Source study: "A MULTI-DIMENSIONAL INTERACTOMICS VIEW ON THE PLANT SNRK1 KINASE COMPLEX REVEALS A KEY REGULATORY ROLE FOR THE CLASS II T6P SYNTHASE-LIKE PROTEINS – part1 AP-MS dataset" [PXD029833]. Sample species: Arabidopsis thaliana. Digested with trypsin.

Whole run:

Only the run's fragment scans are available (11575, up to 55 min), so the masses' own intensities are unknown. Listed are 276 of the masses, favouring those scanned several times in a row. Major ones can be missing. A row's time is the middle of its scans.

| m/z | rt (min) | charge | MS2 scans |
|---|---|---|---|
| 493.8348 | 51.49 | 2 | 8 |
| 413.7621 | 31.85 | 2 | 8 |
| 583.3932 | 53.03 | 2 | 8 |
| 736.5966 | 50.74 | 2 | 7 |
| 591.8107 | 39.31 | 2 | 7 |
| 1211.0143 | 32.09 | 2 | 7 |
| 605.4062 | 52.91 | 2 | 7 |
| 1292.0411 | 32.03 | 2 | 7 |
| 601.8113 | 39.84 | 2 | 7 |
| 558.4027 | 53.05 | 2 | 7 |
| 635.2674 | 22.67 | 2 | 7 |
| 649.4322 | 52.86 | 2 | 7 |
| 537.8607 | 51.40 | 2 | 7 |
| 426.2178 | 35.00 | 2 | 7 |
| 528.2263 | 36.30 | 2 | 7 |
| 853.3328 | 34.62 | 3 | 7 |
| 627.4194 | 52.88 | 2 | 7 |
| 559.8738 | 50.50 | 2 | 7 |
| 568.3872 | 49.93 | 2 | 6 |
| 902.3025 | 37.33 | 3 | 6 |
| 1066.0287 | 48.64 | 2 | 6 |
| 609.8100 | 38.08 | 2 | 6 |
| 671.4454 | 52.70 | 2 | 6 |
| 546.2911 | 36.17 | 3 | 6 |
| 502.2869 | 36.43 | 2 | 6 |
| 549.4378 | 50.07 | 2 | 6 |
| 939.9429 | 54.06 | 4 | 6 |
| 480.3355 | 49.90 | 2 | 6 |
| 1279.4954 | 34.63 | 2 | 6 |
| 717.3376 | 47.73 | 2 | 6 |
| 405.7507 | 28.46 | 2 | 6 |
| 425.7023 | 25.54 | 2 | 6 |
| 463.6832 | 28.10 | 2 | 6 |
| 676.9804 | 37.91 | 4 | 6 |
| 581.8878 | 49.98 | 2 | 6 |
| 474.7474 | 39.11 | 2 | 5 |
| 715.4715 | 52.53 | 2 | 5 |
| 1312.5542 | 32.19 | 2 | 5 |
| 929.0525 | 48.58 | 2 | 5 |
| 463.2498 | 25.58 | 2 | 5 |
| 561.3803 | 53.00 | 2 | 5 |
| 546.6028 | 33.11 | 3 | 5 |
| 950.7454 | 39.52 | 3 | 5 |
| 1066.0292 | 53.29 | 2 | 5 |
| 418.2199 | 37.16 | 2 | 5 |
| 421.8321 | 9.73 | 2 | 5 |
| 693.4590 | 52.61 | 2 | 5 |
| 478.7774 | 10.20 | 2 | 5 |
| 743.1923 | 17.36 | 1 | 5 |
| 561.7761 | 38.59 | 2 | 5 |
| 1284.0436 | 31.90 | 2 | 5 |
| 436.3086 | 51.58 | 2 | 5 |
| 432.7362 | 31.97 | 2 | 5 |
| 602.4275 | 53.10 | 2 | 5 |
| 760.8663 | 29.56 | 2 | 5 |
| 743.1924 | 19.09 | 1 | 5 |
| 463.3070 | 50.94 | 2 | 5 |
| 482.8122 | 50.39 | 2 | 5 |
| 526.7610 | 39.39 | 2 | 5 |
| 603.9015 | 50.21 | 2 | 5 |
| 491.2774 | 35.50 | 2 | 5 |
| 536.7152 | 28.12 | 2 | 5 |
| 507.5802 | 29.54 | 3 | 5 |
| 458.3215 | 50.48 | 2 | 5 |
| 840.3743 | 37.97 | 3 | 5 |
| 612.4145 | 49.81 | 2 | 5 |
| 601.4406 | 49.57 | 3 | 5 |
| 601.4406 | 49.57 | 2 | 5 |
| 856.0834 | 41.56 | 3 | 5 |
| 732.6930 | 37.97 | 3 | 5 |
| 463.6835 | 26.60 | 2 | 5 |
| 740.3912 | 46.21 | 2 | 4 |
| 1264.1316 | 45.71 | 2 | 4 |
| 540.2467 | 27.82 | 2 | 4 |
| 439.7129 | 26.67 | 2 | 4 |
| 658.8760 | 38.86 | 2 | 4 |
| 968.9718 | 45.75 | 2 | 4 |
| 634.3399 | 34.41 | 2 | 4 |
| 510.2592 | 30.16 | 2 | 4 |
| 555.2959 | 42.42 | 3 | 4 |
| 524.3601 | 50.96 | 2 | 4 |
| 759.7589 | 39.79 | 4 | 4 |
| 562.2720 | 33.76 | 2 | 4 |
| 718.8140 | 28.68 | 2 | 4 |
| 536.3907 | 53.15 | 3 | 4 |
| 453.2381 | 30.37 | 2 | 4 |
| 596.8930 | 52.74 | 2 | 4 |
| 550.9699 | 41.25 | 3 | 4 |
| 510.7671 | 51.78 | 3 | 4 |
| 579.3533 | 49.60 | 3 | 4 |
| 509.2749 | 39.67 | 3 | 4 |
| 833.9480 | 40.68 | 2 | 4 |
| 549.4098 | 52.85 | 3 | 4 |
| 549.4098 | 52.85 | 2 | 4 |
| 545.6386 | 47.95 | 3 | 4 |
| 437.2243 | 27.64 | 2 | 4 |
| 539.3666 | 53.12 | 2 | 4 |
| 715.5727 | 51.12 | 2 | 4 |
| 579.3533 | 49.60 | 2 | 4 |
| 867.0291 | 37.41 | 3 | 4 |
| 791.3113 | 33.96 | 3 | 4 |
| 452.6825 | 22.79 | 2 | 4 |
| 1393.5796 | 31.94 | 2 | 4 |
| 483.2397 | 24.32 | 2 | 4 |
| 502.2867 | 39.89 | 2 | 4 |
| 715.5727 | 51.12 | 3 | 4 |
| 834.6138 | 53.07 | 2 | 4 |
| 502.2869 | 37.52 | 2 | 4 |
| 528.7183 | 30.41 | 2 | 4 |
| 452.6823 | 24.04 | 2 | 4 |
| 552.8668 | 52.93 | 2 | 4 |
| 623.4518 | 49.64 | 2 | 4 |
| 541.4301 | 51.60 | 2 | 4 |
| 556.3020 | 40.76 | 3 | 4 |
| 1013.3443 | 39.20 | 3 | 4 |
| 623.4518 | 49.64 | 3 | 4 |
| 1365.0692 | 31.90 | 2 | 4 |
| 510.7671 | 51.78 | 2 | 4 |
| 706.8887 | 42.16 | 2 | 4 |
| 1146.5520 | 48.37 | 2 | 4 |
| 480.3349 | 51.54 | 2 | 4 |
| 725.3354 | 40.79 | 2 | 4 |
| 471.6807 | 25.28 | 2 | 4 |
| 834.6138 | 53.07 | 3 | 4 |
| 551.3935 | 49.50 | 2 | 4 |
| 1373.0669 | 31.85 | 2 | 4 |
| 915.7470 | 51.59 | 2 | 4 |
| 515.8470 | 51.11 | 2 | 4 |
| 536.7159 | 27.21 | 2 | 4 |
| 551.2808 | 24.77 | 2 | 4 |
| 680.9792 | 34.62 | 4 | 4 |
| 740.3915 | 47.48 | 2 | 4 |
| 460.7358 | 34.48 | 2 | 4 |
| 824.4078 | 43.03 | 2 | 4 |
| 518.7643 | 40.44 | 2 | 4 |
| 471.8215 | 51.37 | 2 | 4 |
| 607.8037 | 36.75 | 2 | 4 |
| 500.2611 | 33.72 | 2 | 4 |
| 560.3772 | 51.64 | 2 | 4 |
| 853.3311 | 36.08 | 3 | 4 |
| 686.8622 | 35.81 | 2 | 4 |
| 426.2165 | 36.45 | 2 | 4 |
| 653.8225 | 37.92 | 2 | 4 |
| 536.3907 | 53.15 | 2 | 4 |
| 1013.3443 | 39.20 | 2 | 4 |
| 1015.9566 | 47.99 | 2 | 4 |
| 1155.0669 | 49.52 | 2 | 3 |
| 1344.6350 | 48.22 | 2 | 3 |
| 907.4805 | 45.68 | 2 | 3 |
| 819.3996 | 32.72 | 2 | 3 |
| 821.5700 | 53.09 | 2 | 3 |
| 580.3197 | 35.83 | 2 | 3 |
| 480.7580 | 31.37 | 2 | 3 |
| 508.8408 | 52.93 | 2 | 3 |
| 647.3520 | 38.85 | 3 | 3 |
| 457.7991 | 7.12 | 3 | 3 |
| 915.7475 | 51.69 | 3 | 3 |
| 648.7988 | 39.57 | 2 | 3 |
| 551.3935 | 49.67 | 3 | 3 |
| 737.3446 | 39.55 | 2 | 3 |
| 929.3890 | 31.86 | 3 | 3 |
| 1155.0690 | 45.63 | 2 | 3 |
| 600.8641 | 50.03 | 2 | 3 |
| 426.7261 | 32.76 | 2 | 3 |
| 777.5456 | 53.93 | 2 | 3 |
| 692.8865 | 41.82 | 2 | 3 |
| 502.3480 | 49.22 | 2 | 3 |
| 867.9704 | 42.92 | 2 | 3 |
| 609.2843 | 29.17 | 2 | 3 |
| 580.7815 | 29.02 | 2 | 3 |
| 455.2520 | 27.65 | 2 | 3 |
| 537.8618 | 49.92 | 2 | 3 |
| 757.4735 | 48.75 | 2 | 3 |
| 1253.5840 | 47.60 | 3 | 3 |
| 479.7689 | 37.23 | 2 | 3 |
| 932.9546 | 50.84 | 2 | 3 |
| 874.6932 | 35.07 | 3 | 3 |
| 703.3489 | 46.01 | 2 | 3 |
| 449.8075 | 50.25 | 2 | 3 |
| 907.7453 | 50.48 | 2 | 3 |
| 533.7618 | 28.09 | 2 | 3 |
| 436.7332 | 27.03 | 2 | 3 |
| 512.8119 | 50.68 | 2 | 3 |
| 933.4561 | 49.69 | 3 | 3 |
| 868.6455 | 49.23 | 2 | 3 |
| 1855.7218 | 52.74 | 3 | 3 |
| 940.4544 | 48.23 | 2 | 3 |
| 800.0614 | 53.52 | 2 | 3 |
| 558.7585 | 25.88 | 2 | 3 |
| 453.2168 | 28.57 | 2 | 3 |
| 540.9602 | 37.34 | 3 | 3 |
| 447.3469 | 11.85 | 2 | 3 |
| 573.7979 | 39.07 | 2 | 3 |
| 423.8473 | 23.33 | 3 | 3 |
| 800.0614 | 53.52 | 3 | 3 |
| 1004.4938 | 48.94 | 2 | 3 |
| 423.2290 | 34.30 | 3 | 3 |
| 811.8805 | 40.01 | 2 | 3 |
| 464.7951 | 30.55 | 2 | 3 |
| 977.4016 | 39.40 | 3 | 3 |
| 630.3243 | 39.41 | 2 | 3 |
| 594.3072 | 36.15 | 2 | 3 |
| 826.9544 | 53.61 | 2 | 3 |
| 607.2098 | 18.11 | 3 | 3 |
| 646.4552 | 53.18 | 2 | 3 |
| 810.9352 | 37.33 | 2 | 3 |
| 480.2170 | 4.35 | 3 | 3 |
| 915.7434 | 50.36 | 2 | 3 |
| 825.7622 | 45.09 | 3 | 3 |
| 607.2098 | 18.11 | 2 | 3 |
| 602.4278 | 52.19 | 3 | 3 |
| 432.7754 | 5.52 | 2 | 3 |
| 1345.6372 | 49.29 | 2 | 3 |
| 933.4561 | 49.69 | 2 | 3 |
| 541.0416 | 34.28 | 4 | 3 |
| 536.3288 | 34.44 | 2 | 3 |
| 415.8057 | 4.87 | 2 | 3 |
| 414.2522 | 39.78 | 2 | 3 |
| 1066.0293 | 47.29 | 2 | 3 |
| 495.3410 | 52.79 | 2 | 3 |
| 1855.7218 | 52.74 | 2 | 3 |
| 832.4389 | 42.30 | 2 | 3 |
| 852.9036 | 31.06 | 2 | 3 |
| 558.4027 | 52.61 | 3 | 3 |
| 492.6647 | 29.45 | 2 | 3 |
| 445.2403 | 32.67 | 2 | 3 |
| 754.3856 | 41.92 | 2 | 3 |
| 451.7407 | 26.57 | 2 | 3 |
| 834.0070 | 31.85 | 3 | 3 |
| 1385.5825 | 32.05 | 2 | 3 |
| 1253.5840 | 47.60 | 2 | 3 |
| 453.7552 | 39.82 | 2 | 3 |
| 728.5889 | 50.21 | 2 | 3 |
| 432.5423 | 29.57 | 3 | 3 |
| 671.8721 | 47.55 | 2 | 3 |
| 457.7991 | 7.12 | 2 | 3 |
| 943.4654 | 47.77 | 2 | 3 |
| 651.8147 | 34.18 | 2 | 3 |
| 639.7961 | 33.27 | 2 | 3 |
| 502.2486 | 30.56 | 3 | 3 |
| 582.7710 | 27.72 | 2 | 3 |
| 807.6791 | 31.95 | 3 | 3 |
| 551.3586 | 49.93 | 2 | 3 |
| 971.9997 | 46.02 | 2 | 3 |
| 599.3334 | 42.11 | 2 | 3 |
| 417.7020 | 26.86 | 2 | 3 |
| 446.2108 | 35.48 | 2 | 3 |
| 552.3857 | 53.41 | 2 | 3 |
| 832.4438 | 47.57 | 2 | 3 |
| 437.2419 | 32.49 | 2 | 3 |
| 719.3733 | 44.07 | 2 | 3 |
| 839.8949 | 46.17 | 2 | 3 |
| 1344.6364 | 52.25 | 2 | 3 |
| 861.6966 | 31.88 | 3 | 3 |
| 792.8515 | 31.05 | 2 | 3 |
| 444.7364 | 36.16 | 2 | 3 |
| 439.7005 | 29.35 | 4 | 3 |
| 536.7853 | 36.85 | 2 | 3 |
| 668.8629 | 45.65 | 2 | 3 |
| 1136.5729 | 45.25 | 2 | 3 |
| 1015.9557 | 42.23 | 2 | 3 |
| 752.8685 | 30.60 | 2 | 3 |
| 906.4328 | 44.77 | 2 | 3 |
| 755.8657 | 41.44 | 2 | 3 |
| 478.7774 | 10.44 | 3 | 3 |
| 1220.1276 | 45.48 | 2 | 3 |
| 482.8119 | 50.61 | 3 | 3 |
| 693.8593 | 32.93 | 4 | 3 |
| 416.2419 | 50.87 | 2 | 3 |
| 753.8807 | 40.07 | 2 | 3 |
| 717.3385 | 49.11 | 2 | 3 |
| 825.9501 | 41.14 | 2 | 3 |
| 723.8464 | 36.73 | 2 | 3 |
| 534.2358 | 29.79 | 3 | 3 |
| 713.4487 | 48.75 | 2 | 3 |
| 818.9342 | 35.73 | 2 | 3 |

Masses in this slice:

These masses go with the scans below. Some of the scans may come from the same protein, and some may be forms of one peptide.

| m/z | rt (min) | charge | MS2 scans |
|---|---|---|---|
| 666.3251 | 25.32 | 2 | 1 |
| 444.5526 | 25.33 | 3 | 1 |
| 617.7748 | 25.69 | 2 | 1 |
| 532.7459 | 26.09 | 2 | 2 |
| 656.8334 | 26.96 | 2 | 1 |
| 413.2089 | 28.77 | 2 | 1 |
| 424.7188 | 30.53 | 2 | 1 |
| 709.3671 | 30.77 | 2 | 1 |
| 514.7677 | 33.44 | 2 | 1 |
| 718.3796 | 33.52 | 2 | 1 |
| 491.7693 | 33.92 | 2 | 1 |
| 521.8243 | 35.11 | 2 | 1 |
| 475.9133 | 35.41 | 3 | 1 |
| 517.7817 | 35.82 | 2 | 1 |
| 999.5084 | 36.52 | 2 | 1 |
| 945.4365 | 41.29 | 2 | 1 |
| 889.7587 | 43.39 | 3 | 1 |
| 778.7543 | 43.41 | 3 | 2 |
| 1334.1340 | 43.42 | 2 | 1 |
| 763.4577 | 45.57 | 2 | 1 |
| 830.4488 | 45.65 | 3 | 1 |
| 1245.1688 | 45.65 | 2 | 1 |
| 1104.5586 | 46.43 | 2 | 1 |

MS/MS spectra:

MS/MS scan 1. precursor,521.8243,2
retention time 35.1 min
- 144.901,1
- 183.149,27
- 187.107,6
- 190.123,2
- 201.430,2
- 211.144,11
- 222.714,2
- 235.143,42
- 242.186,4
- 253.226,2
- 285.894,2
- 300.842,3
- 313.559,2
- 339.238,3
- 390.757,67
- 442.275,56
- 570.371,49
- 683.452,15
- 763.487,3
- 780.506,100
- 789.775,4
Top candidate: YVPIKPIGR (prob. 99%)
Assignments:
y4: 442.275
y5: 570.371
y6: 683.452
y7: 780.506
y7++: 390.757
y7-NH3: 763.487
a2: 235.143
internal PI-CO: 183.149
internal PI: 211.144
internal IK: 242.186
internal PIK: 339.238

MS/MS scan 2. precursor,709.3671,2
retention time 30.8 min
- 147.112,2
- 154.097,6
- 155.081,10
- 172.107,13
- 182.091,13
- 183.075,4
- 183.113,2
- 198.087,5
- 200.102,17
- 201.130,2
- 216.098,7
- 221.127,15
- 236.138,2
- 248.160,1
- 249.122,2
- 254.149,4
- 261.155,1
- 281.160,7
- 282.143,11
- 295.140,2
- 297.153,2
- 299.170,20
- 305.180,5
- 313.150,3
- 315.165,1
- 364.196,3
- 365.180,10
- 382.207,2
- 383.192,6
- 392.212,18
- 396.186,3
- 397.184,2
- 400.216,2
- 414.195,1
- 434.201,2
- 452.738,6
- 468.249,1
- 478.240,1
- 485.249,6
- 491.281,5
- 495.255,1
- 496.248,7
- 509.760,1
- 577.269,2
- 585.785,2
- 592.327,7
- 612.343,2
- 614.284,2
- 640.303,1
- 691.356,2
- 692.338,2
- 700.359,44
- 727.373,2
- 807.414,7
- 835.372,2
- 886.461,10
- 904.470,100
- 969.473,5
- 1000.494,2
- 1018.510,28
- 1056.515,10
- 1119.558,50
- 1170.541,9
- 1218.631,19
Top candidate: QAVTNPTNTVSGTK (prob. 99%)
Assignments:
y1: 147.112
y2: 248.160
y3: 305.180
y4: 392.212
y5: 491.281
y6: 592.327
y8: 807.414
y9: 904.470
y9++: 452.738
y10: 1018.510
y10++: 509.760
y11: 1119.558
y12: 1218.631
b2: 200.102
b3: 299.170
b4: 400.216
y9-H2O: 886.461
y10-H2O: 1000.494
b2-H2O: 182.091
b2-NH3: 183.075
b3-H2O: 281.160
b3-NH3: 282.143
b4-H2O: 382.207
b4-NH3: 383.192
b5-H2O: 496.248
a2: 172.107
p-H2O++: 700.359
internal TN-H2O: 198.087
internal TN: 216.098
internal TNP-H2O: 295.140
internal VTN-H2O: 297.153
internal TNP: 313.150
internal VTN: 315.165
internal TNPT: 414.195

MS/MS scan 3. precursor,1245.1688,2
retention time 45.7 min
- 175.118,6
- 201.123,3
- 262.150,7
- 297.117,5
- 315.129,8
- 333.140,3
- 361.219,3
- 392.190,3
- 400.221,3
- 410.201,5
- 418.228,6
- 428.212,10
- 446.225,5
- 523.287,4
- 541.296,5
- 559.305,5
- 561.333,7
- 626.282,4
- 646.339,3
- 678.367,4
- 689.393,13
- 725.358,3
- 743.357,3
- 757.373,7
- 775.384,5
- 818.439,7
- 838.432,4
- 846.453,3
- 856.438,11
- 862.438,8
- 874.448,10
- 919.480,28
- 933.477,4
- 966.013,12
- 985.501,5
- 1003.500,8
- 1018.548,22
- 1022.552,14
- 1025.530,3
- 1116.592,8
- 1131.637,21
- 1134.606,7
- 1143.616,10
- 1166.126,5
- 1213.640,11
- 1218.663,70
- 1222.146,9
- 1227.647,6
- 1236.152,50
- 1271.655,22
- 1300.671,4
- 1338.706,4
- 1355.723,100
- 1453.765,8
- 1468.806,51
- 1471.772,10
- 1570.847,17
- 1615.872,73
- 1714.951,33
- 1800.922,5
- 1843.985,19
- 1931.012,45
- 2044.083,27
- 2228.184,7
Top candidate: GTSSILSEVFLHSLVTEQSLVSR (prob. 99%)
Assignments:
y1: 175.118
y2: 262.150
y3: 361.219
y5: 561.333
y6: 689.393
y7: 818.439
y8: 919.480
y9: 1018.548
y10: 1131.637
y11: 1218.663
y12: 1355.723
y12++: 678.367
y13: 1468.806
y14: 1615.872
y15: 1714.951
y16: 1843.985
y17: 1931.012
y17++: 966.013
y18: 2044.083
y18++: 1022.552
y21++: 1166.126
b4: 333.140
b5: 446.225
b6: 559.305
b7: 646.339
b8: 775.384
b9: 874.448
b11: 1134.606
b12: 1271.655
b14: 1471.772
b15: 1570.847
b17: 1800.922
b21: 2228.184
y12-NH3: 1338.706
b4-H2O: 315.129
b5-H2O: 428.212
b6-H2O: 541.296
b8-H2O: 757.373
b9-H2O: 856.438
b10-H2O: 1003.500
b11-H2O: 1116.592
b14-H2O: 1453.765
a5: 418.228
a9: 846.453
p-H2O++: 1236.152
internal SI: 201.123

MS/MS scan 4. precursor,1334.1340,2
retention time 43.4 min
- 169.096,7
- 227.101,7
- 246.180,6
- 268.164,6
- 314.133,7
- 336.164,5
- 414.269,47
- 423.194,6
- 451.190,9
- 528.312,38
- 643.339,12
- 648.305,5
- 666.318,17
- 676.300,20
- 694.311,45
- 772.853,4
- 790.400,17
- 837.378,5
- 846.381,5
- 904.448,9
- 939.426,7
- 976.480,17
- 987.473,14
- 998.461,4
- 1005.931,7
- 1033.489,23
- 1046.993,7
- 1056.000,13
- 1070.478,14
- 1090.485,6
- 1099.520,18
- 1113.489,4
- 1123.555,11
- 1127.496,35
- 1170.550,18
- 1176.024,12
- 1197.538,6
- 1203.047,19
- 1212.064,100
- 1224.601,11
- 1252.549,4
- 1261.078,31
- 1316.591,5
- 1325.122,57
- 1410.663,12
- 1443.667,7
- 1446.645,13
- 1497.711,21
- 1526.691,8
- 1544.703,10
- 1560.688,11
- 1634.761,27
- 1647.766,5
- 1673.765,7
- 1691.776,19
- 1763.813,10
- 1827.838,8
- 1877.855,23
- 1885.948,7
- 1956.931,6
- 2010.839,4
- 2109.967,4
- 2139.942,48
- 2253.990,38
Top candidate: SGVPESHPLEHSWTFWFDNPAVK (prob. 99%)
Assignments:
y2: 246.180
y4: 414.269
y5: 528.312
y6: 643.339
y7: 790.400
y8: 976.480
y9: 1123.555
y10: 1224.601
y11: 1410.663
y12: 1497.711
y13: 1634.761
y14: 1763.813
y16++: 987.473
y17++: 1056.000
y18++: 1099.520
b7: 694.311
b9: 904.448
b10: 1033.489
b11: 1170.550
b13: 1443.667
b14: 1544.703
b14++: 772.853
b15: 1691.776
b15++: 846.381
b16: 1877.855
b16++: 939.426
b18: 2139.942
b18++: 1070.478
b19: 2253.990
b19++: 1127.496
b20++: 1176.024
b22++: 1261.078
y16-NH3: 1956.931
y17-H2O++: 1046.993
b7-H2O: 676.300
b14-H2O: 1526.691
b15-H2O: 1673.765
b15-H2O++: 837.378
b21-NH3++: 1203.047
b22-NH3++: 1252.549
a7: 666.318
p-H2O++: 1325.122
internal PA: 169.096
internal PE: 227.101
internal PAV: 268.164
internal PES: 314.133
internal PESH: 451.190

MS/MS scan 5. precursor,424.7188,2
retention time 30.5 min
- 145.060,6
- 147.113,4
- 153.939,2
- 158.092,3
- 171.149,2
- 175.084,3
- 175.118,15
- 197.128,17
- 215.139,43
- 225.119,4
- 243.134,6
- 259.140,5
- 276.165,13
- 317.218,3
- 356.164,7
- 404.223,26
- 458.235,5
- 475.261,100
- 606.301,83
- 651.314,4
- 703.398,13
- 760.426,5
Top candidate: ELMAQTR (prob. 99%)
Assignments:
y1: 175.118
y2: 276.165
y3: 404.223
y4: 475.261
y5: 606.301
b2: 243.134
y1-NH3: 158.092
y2-NH3: 259.140
y4-NH3: 458.235
b2-H2O: 225.119
b3-H2O: 356.164
a2: 215.139

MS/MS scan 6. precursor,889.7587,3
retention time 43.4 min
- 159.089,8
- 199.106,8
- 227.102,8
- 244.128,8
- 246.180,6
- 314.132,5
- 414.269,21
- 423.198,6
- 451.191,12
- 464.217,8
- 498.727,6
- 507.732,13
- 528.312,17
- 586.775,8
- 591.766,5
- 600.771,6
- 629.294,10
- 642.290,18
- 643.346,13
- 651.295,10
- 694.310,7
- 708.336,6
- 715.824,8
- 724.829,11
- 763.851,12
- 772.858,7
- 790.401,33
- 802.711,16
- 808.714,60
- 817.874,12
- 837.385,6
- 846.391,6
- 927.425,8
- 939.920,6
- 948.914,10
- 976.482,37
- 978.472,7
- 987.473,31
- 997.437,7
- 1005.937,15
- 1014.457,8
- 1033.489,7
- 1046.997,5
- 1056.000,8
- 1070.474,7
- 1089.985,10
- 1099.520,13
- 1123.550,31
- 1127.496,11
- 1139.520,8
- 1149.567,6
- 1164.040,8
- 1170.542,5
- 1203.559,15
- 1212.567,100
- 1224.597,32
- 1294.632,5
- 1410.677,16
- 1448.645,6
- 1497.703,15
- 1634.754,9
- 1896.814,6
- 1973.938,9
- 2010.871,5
The same neutral mass as scan 4, in a different charge state and at about the same time. Shared peaks include scan 4's y9, y10, y11, y12, y13, y16++, y17++ and y18++.
Top candidate: SGVPESHPLEHSWTFWFDNPAVK (prob. 99%)
Assignments:
y2: 246.180
y4: 414.269
y5: 528.312
y7: 790.401
y8: 976.482
y9: 1123.550
y10: 1224.597
y11: 1410.677
y12: 1497.703
y13: 1634.754
y16: 1973.938
y16++: 987.473
y17++: 1056.000
y18++: 1099.520
y19++: 1164.040
y20++: 1212.567
y20+++: 808.714
b3: 244.128
b7: 694.310
b10: 1033.489
b11: 1170.542
b12++: 629.294
b14++: 772.858
b15++: 846.391
b18++: 1070.474
b19++: 1127.496
y16-H2O++: 978.472
y17-H2O++: 1046.997
y20-H2O++: 1203.559
b14-H2O++: 763.851
b15-H2O++: 837.385
internal PE-CO: 199.106
internal PE: 227.102
internal PES: 314.132
internal PESH: 451.191
immonium W: 159.089

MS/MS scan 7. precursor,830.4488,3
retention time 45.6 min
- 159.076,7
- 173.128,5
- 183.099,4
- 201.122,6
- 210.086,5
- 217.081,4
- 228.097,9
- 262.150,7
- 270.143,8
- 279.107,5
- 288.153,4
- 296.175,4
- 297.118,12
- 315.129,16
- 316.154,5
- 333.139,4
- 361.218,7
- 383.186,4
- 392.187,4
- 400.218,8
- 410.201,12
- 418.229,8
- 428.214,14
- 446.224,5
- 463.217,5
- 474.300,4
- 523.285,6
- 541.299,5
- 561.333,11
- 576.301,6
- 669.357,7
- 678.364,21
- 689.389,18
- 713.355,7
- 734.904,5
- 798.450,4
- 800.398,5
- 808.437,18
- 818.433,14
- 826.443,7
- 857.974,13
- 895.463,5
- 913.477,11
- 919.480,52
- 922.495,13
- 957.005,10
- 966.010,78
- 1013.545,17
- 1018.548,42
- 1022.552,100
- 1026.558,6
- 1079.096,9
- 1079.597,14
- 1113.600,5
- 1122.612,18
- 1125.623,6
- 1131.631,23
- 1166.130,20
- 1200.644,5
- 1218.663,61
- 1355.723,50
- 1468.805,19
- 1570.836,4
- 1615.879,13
Same neutral mass as scan 3, in a different charge state and at about the same time. The peaks in common include that scan's y11, y12, y12++, y13, y14, y17++, y18++ and y21++.
Top candidate: GTSSILSEVFLHSLVTEQSLVSR (prob. 99%)
Assignments:
y2: 262.150
y3: 361.218
y4: 474.300
y5: 561.333
y6: 689.389
y7: 818.433
y8: 919.480
y9: 1018.548
y10: 1131.631
y11: 1218.663
y12: 1355.723
y12++: 678.364
y13: 1468.805
y13++: 734.904
y14: 1615.879
y14++: 808.437
y15++: 857.974
y16++: 922.495
y17++: 966.010
y18++: 1022.552
y19++: 1079.096
y20++: 1122.612
y21++: 1166.130
b2: 159.076
b4: 333.139
b5: 446.224
b15: 1570.836
y11-H2O: 1200.644
y12-H2O++: 669.357
y17-H2O++: 957.005
y18-H2O++: 1013.545
y20-H2O++: 1113.600
b3-H2O: 228.097
b4-H2O: 315.129
b5-H2O: 428.214
b6-H2O: 541.299
a5: 418.229
internal SI-CO: 173.128
internal SI: 201.122
internal SE: 217.081
internal SSI-H2O: 270.143
internal SSI: 288.153
internal SEVF: 463.217
y19++ isotope: 1079.597

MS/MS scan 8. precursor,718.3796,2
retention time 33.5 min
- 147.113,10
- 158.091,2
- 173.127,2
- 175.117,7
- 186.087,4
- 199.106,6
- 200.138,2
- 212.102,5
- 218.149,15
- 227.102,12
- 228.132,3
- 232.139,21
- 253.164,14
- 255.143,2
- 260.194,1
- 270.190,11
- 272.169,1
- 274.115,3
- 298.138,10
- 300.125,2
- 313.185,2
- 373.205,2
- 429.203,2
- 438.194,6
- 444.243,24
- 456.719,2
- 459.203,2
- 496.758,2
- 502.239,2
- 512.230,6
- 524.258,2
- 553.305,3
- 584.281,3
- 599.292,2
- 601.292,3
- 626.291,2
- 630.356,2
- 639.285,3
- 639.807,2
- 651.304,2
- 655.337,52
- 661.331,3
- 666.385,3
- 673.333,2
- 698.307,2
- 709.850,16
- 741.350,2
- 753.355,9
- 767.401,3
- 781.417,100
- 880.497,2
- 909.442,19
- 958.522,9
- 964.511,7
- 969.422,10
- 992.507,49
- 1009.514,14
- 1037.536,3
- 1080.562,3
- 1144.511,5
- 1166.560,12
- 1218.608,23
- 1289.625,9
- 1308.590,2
Top candidate: LRPGEIDPNPEAK (prob. 99%)
Assignments:
y1: 147.113
y2: 218.149
y4: 444.243
y6: 655.337
y11: 1166.560
b2: 270.190
b5: 553.305
b6: 666.385
b7: 781.417
b9: 992.507
b9++: 496.758
b11: 1218.608
b12: 1289.625
y2-H2O: 200.138
b2-NH3: 253.164
b11-NH3++: 601.292
a9: 964.511
p-NH3++: 709.850
internal PE-CO: 199.106
internal PN: 212.102
internal PE: 227.102
internal PEA: 298.138
internal PNPE: 438.194
internal PGEID: 512.230

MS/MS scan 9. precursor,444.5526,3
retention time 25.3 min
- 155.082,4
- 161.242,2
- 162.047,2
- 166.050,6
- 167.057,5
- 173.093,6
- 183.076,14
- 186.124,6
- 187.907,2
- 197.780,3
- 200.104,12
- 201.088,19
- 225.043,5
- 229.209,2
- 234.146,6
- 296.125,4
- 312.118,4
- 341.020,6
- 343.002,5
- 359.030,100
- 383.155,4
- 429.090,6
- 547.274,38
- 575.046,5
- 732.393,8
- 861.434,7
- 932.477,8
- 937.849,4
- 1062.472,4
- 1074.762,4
Top candidate: AQAEAEGKPSESK (prob. 99%)
Assignments:
y2: 234.146
y5: 547.274
y7: 732.393
y8: 861.434
y9: 932.477
b2: 200.104
y3-H2O++: 173.093
b2-NH3: 183.076
b4-NH3: 383.155

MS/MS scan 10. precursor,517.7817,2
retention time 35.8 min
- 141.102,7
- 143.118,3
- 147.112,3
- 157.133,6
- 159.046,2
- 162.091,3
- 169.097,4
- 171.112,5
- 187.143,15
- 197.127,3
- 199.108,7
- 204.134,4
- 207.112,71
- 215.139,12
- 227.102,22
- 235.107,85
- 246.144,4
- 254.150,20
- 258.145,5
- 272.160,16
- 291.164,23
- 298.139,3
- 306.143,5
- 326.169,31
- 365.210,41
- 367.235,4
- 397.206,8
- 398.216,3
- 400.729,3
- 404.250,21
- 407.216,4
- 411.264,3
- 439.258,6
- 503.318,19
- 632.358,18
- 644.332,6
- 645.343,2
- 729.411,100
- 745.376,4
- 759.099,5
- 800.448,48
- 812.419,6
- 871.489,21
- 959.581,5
Top candidate: not identified

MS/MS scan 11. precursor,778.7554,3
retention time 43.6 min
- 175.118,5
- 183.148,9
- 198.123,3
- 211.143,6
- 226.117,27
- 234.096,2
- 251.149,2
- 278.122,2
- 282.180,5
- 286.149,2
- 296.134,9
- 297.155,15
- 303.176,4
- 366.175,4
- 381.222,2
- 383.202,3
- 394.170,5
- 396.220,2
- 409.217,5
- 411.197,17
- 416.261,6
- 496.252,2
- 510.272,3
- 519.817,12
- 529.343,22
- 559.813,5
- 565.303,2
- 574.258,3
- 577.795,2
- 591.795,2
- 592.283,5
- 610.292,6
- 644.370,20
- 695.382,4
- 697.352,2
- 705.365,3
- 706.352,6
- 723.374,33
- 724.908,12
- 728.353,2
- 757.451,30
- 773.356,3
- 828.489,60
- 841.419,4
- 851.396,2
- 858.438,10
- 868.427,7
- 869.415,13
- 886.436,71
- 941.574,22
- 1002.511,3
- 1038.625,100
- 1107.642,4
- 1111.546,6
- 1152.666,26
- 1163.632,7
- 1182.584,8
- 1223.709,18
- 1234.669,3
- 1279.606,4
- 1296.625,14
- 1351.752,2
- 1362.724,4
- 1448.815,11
Top candidate: GTHLSNLYPQANPLAIDLLQR (prob. 99%)
Assignments:
y1: 175.118
y2: 303.176
y3: 416.261
y4: 529.343
y5: 644.370
y6: 757.451
y7: 828.489
y8: 941.574
y9: 1038.625
y9++: 519.817
y10: 1152.666
y11: 1223.709
y12: 1351.752
y13: 1448.815
y13++: 724.908
b3: 296.134
b4: 409.217
b5: 496.252
b6: 610.292
b7: 723.374
b8: 886.436
b10: 1111.546
b11: 1182.584
b11++: 591.795
b12: 1296.625
y2-NH3: 286.149
b3-H2O: 278.122
b6-H2O: 592.283
b7-H2O: 705.365
b7-NH3: 706.352
b8-H2O: 868.427
b8-NH3: 869.415
b12-NH3: 1279.606
a4: 381.222
a7: 695.382
a8: 858.438
internal PL-CO: 183.148
internal PQ-CO: 198.123
internal PL: 211.143
internal PQ: 226.117
internal HL: 251.149
internal PLA: 282.180
internal PQA: 297.155
internal ANPL: 396.220
internal PQAN: 411.197

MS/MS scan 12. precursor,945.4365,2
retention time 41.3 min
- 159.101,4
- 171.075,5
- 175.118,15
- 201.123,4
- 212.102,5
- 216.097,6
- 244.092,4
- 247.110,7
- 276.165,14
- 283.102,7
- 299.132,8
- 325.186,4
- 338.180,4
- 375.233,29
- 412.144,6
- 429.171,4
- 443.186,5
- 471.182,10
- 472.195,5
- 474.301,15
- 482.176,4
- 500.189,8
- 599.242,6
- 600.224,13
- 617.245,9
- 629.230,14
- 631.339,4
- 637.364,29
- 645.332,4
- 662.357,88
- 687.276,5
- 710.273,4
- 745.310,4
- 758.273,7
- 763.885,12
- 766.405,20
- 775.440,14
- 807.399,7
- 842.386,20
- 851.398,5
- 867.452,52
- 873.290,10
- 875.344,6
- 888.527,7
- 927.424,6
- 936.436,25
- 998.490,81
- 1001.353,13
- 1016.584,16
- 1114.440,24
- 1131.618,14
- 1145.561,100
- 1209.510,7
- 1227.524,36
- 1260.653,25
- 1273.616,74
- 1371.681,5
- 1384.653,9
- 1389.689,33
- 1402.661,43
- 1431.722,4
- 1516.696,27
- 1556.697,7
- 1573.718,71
Top candidate: TSQGNEQFMTEYVVTR (prob. 99%)
Assignments:
y1: 175.118
y2: 276.165
y3: 375.233
y4: 474.301
y5: 637.364
y6: 766.405
y7: 867.452
y8: 998.490
y9: 1145.561
y10: 1273.616
y11: 1402.661
y12: 1516.696
y13: 1573.718
y14++: 851.398
b6: 617.245
b7: 745.310
y11-H2O: 1384.653
y13-NH3: 1556.697
y14-H2O++: 842.386
b2-H2O: 171.075
b3-H2O: 299.132
b5-NH3: 471.182
b6-H2O: 599.242
b6-NH3: 600.224
b8-NH3: 875.344
p-H2O++: 936.436
internal VT: 201.123
internal SQ: 216.097
internal NE: 244.092
internal QGNE: 429.171

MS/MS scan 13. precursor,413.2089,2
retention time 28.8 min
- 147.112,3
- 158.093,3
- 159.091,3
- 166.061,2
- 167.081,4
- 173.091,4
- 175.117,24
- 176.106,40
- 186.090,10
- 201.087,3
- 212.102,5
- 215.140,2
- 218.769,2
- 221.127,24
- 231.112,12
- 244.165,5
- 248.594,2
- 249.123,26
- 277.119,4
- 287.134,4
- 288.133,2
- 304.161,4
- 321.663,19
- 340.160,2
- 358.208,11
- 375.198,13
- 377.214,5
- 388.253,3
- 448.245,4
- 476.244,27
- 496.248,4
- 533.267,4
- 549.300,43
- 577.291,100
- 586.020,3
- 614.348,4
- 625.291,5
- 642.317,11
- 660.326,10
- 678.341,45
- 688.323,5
Top candidate: FETATTR (prob. 98%)
Assignments:
y1: 175.117
y3: 377.214
y4: 448.245
y5: 549.300
y6: 678.341
b2: 277.119
y1-NH3: 158.093
y6-H2O: 660.326
a2: 249.123

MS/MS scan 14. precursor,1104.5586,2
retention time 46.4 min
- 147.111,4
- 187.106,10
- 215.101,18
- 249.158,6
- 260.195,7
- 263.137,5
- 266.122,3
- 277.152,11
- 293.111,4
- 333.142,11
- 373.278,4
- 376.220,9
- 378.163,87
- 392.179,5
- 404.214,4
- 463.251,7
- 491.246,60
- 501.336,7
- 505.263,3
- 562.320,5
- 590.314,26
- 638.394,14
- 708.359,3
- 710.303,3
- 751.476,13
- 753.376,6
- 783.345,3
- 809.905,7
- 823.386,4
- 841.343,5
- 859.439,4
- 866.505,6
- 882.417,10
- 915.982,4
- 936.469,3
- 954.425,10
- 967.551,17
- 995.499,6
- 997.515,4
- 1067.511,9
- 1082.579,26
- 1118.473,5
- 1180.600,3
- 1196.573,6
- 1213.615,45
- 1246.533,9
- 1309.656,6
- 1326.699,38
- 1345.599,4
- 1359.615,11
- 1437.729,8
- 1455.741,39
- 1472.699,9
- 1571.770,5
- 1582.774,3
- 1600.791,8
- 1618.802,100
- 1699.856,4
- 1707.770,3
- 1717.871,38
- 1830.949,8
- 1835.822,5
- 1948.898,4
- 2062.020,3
Top candidate: DVYLVYELMDTDLHQIIK (prob. 90%)
Assignments:
y1: 147.111
y2: 260.195
y3: 373.278
y4: 501.336
y5: 638.394
y6: 751.476
y7: 866.505
y8: 967.551
y9: 1082.579
y10: 1213.615
y11: 1326.699
y12: 1455.741
y13: 1618.802
y13++: 809.905
y14: 1717.871
y14++: 859.439
y15: 1830.949
y15++: 915.982
y16++: 997.515
b2: 215.101
b3: 378.163
b4: 491.246
b5: 590.314
b6: 753.376
b7: 882.417
b8: 995.499
b14: 1707.770
b17: 2062.020
y12-H2O: 1437.729
y13-H2O: 1600.791
y14-H2O: 1699.856
a2: 187.106
a4: 463.251
a5: 562.320
internal YL-CO: 249.158
internal VY: 263.137
internal HQ: 266.122
internal YL: 277.152
internal YE: 293.111
internal VYL: 376.220
internal VYE: 392.179
internal LVYE: 505.263

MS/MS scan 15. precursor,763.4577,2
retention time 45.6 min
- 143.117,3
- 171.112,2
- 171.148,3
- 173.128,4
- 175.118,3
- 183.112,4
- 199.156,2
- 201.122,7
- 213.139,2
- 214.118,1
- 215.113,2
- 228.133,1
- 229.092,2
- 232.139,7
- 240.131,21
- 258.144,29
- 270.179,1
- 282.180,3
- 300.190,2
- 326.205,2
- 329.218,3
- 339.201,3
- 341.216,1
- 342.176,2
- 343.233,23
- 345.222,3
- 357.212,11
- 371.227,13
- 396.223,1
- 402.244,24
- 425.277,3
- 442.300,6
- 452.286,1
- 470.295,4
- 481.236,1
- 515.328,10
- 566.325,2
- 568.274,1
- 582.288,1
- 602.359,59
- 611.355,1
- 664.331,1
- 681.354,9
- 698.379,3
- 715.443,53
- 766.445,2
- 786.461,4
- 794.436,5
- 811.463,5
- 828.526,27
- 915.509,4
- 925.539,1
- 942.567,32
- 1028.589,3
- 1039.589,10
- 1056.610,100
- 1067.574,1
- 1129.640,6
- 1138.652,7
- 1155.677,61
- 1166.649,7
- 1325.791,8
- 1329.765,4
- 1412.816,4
Top candidate: LSGLVNNLISIGLGR (prob. 99%)
Assignments:
y1: 175.118
y2: 232.139
y3: 345.222
y4: 402.244
y5: 515.328
y6: 602.359
y7: 715.443
y8: 828.526
y9: 942.567
y10: 1056.610
y11: 1155.677
y13: 1325.791
y14: 1412.816
b2: 201.122
b3: 258.144
b4: 371.227
b5: 470.295
b7: 698.379
b8: 811.463
y2-NH3: 215.113
y9-NH3: 925.539
y10-NH3: 1039.589
y11-NH3: 1138.652
b2-H2O: 183.112
b3-H2O: 240.131
b5-H2O: 452.286
b6-H2O: 566.325
b7-NH3: 681.354
b8-NH3: 794.436
a2: 173.128
a4: 343.233
a5: 442.300
internal GL-CO: 143.117
internal GL: 171.112
internal VN: 214.118
internal NL: 228.133
internal NN: 229.092
internal GLV: 270.179
internal NLI: 341.216
internal NNL: 342.176
internal SGLV: 357.212

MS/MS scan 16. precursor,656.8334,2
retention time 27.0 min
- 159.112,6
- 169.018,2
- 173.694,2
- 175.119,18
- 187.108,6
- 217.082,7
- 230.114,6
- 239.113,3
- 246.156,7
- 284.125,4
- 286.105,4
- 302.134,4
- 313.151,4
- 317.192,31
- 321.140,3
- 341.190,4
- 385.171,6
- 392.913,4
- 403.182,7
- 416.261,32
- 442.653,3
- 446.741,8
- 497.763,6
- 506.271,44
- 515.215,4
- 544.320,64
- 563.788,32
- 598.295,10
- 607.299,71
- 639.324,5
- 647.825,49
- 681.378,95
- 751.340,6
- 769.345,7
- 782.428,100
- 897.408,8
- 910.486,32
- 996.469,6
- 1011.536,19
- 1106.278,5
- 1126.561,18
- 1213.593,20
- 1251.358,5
Top candidate: VSDTQTHQVAAR (prob. 99%)
Assignments:
y1: 175.119
y2: 246.156
y3: 317.192
y4: 416.261
y5: 544.320
y6: 681.378
y6++: 341.190
y7: 782.428
y8: 910.486
y9: 1011.536
y9++: 506.271
y10: 1126.561
y10++: 563.788
y11: 1213.593
y11++: 607.299
b2: 187.108
b3: 302.134
b4: 403.182
b7: 769.345
b8: 897.408
b9: 996.469
y8-H2O++: 446.741
y11-H2O++: 598.295
b3-H2O: 284.125
b7-H2O: 751.340
a2: 159.112
p-H2O++: 647.825
internal DT: 217.082
internal TQ: 230.114
internal TH: 239.113

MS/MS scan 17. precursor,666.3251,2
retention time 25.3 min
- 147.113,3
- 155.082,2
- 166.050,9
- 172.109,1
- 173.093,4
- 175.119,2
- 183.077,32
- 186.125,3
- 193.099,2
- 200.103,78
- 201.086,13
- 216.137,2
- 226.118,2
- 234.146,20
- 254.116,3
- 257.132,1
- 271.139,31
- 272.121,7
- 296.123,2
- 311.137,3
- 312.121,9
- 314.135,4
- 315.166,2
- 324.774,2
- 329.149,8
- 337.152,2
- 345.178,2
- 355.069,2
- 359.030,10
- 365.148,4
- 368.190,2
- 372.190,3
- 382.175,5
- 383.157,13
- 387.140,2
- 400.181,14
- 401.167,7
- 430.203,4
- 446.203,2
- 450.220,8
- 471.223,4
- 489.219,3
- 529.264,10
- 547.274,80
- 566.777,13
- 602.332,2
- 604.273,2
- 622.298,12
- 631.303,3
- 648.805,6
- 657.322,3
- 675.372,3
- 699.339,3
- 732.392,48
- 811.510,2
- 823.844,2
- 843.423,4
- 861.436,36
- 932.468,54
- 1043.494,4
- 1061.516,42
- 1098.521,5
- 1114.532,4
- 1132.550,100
The same neutral mass as scan 9, at another charge and at about the same time. The peaks in common include that scan's b2, y2, y5, y7, y8 and y9.
Top candidate: AQAEAEGKPSESK (prob. 99%)
Assignments:
y1: 147.113
y2: 234.146
y4: 450.220
y5: 547.274
y6: 675.372
y7: 732.392
y8: 861.436
y9: 932.468
y10: 1061.516
y11: 1132.550
y11++: 566.777
b2: 200.103
b3: 271.139
b4: 400.181
b5: 471.223
b11: 1098.521
y2-H2O: 216.137
y3-H2O: 345.178
y5-H2O: 529.264
y8-H2O: 843.423
y10-H2O: 1043.494
y11-H2O: 1114.532
y12-NH3++: 622.298
b2-NH3: 183.077
b3-NH3: 254.116
b4-H2O: 382.175
b4-NH3: 383.157
a2: 172.109
a4: 372.190
p-H2O++: 657.322
internal AE-CO: 173.093
internal GK: 186.125
internal AE: 201.086
internal PSE-H2O: 296.123
internal QAE-H2O: 311.137
internal PSE: 314.135
internal EGK: 315.166
internal QAE: 329.149
internal AEAE: 401.167

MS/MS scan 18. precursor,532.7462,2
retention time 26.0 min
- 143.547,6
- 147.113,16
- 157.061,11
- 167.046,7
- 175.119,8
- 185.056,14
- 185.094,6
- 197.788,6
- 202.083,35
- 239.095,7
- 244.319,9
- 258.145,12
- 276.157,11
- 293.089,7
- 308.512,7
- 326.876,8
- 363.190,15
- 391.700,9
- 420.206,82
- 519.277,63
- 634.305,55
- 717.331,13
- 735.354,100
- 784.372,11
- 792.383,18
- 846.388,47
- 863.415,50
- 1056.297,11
Top candidate: SNQTDVGSEK (prob. 99%)
Assignments:
y1: 147.113
y2: 276.157
y3: 363.190
y4: 420.206
y5: 519.277
y6: 634.305
y7: 735.354
y8: 863.415
b2: 202.083
y2-H2O: 258.145
y7-H2O: 717.331
y8-NH3: 846.388
b2-NH3: 185.056

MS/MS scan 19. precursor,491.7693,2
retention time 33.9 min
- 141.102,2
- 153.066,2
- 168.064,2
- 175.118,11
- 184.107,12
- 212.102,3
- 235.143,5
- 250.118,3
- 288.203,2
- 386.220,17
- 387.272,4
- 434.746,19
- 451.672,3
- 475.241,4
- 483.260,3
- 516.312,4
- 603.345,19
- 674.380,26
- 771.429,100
Top candidate: not identified

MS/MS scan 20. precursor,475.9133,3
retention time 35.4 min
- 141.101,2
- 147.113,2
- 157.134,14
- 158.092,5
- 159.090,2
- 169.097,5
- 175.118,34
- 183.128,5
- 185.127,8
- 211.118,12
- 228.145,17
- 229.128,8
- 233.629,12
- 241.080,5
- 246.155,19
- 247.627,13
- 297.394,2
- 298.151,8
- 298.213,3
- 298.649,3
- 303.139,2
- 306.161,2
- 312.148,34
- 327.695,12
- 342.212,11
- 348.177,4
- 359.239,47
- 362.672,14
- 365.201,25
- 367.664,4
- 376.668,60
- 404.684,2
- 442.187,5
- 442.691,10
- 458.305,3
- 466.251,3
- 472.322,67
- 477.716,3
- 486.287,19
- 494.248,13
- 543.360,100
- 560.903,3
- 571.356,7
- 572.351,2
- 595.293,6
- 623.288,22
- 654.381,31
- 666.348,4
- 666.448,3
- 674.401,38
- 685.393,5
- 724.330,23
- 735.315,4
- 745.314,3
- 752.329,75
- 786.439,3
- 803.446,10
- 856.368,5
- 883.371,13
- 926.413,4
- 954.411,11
Top candidate: ARHEEEMALLAR (prob. 99%)
Assignments:
y1: 175.118
y2: 246.155
y3: 359.239
y4: 472.322
y5: 543.360
y6: 674.401
y7: 803.446
b2: 228.145
b3: 365.201
b4: 494.248
b4++: 247.627
b5: 623.288
b5++: 312.148
b6: 752.329
b6++: 376.668
b7: 883.371
b7++: 442.187
b8: 954.411
y1-NH3: 158.092
y2-NH3: 229.128
y3-NH3: 342.212
b2-NH3: 211.118
b3-NH3: 348.177
b5-H2O++: 303.139
b6-H2O++: 367.664
a4: 466.251
a5: 595.293
a8: 926.413
internal AL-CO: 157.134
internal AL: 185.127
internal ALL: 298.213

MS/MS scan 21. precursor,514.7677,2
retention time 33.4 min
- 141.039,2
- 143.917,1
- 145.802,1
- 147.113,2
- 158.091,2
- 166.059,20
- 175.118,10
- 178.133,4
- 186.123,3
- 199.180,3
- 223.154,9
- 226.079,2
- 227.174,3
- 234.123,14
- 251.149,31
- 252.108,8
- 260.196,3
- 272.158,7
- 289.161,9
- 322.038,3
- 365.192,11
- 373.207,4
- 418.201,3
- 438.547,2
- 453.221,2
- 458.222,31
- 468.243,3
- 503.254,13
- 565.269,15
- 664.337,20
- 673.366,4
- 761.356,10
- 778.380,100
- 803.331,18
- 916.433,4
Top candidate: IHNVFENR (prob. 99%)
Assignments:
y1: 175.118
y2: 289.161
y3: 418.201
y4: 565.269
y5: 664.337
y6: 778.380
y7++: 458.222
b2: 251.149
b3: 365.192
y1-NH3: 158.091
y6-NH3: 761.356
a2: 223.154
internal HN: 252.108

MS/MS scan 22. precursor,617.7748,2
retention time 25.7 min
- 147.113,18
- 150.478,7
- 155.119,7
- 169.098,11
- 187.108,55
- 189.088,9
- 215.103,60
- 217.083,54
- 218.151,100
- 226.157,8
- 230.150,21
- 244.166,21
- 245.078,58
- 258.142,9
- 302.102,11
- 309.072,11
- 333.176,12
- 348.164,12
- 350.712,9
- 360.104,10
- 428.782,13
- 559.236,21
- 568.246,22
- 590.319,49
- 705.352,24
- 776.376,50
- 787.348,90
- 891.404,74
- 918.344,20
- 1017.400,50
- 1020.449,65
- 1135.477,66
Top candidate: VDEDADEKDAK (prob. 99%)
Assignments:
y1: 147.113
y2: 218.151
y3: 333.176
y5: 590.319
y6: 705.352
y7: 776.376
y8: 891.404
y9: 1020.449
y10: 1135.477
y10++: 568.246
b2: 215.103
b9: 1017.400
y10-H2O++: 559.236
a2: 187.108
internal DE-CO: 217.083
internal DE: 245.078
internal DED: 360.104

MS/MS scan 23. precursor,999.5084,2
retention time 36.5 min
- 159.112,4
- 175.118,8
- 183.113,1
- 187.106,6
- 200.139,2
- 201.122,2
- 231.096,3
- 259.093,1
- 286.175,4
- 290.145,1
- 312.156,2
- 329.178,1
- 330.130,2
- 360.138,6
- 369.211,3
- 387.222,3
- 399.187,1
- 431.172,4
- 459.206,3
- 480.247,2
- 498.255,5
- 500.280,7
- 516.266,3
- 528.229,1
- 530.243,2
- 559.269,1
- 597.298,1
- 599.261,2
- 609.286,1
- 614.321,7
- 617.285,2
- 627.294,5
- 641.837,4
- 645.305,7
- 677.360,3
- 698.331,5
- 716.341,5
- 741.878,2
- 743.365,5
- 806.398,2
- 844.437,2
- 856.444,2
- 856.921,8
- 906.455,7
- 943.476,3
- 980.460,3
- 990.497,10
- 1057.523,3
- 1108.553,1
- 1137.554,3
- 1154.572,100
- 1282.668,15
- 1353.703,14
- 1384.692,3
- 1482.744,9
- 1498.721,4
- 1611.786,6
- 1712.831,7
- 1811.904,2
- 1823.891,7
Top candidate: SVVTEEAKPNSIENPIDR (prob. 99%)
Assignments:
y1: 175.118
y2: 290.145
y4: 500.280
y5: 614.321
y6: 743.365
y7: 856.444
y8: 943.476
y9: 1057.523
y10: 1154.572
y11: 1282.668
y11++: 641.837
y12: 1353.703
y12++: 677.360
y13: 1482.744
y13++: 741.878
y14: 1611.786
y14++: 806.398
y15: 1712.831
y15++: 856.921
y16: 1811.904
y16++: 906.455
b2: 187.106
b3: 286.175
b4: 387.222
b5: 516.266
b6: 645.305
b7: 716.341
b8: 844.437
b13: 1384.692
b14: 1498.721
b17: 1823.891
y5-NH3: 597.298
y10-NH3: 1137.554
b4-H2O: 369.211
b5-H2O: 498.255
b6-H2O: 627.294
b7-H2O: 698.331
a2: 159.112
p-H2O++: 990.497
internal VT-H2O: 183.113
internal AK: 200.139
internal VT: 201.122
internal TE: 231.096
internal EE: 259.093
internal EAK: 329.178
internal EEA: 330.130
internal TEE: 360.138
internal TEEA: 431.172
internal VTEE: 459.206

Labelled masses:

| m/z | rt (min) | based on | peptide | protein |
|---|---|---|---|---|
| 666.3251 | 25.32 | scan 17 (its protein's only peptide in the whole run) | AQAEAEGKPSESK | RPL7AA (rests on one peptide) |
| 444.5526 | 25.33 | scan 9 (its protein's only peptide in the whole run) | AQAEAEGKPSESK | RPL7AA (rests on one peptide) |
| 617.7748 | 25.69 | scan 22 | VDEDADEKDAK | Ubiquitin carboxyl-terminal hydrolase 26 (A0A7G2ESJ4) |
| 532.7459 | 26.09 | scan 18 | SNQTDVGSEK | Pre-mRNA-splicing factor SYF2 (A0A5S9WYU9) |
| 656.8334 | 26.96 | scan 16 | VSDTQTHQVAAR | Ubiquitin carboxyl-terminal hydrolase 26 (A0A7G2ESJ4) |
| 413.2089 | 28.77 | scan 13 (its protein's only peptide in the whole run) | FETATTR | hypothetical protein (A0A178VIF3) (rests on one peptide) |
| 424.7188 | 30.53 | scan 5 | ELMAQTR | O3L6 |
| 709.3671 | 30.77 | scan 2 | QAVTNPTNTVSGTK | HSP70-10 |
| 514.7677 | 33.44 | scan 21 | IHNVFENR | MPK7 (or a close relative) |
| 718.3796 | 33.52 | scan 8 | LRPGEIDPNPEAK | CDC5 |
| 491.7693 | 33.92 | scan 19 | unknown | - |
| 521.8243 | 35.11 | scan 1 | YVPIKPIGR | MPK7 (or a close relative) |
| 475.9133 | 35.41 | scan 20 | ARHEEEMALLAR | CTN |
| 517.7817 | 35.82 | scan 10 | unknown | - |
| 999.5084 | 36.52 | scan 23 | SVVTEEAKPNSIENPIDR | EIF4E1 |
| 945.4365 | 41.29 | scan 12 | TSQGNEQFMTEYVVTR | MPK7 |
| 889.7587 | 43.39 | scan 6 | SGVPESHPLEHSWTFWFDNPAVK | EIF4E1 |
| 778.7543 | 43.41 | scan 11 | GTHLSNLYPQANPLAIDLLQR | MPK7 |
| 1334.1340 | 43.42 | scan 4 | SGVPESHPLEHSWTFWFDNPAVK | EIF4E1 |
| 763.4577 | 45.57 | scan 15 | LSGLVNNLISIGLGR | TWD40-2 |
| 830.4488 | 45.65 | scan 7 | GTSSILSEVFLHSLVTEQSLVSR | SEC31B |
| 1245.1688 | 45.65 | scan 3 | GTSSILSEVFLHSLVTEQSLVSR | SEC31B |
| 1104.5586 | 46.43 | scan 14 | DVYLVYELMDTDLHQIIK | MPK7 (or a close relative) |

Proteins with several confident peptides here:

- Scans 1, 11, 12, 14 and 21: 5 peptides of Mitogen-activated protein kinase 7 (MPK7, Q39027). These scans cover residues 32-40, 63-70, 108-125, 182-197 and 278-298 of its 368 residues. 3 of the peptides could also come from a close relative.
- Scans 4, 6 and 23: 2 peptides of Eukaryotic translation initiation factor 4E-1 (EIF4E1, O23252). These scans cover residues 9-26 and 54-76 of its 235 residues.
- Scans 16 and 22: 2 peptides of Ubiquitin carboxyl-terminal hydrolase 26 (AT9943_LOCUS13164, A0A7G2ESJ4). These scans cover residues 114-125 and 182-192 of its 1658 residues.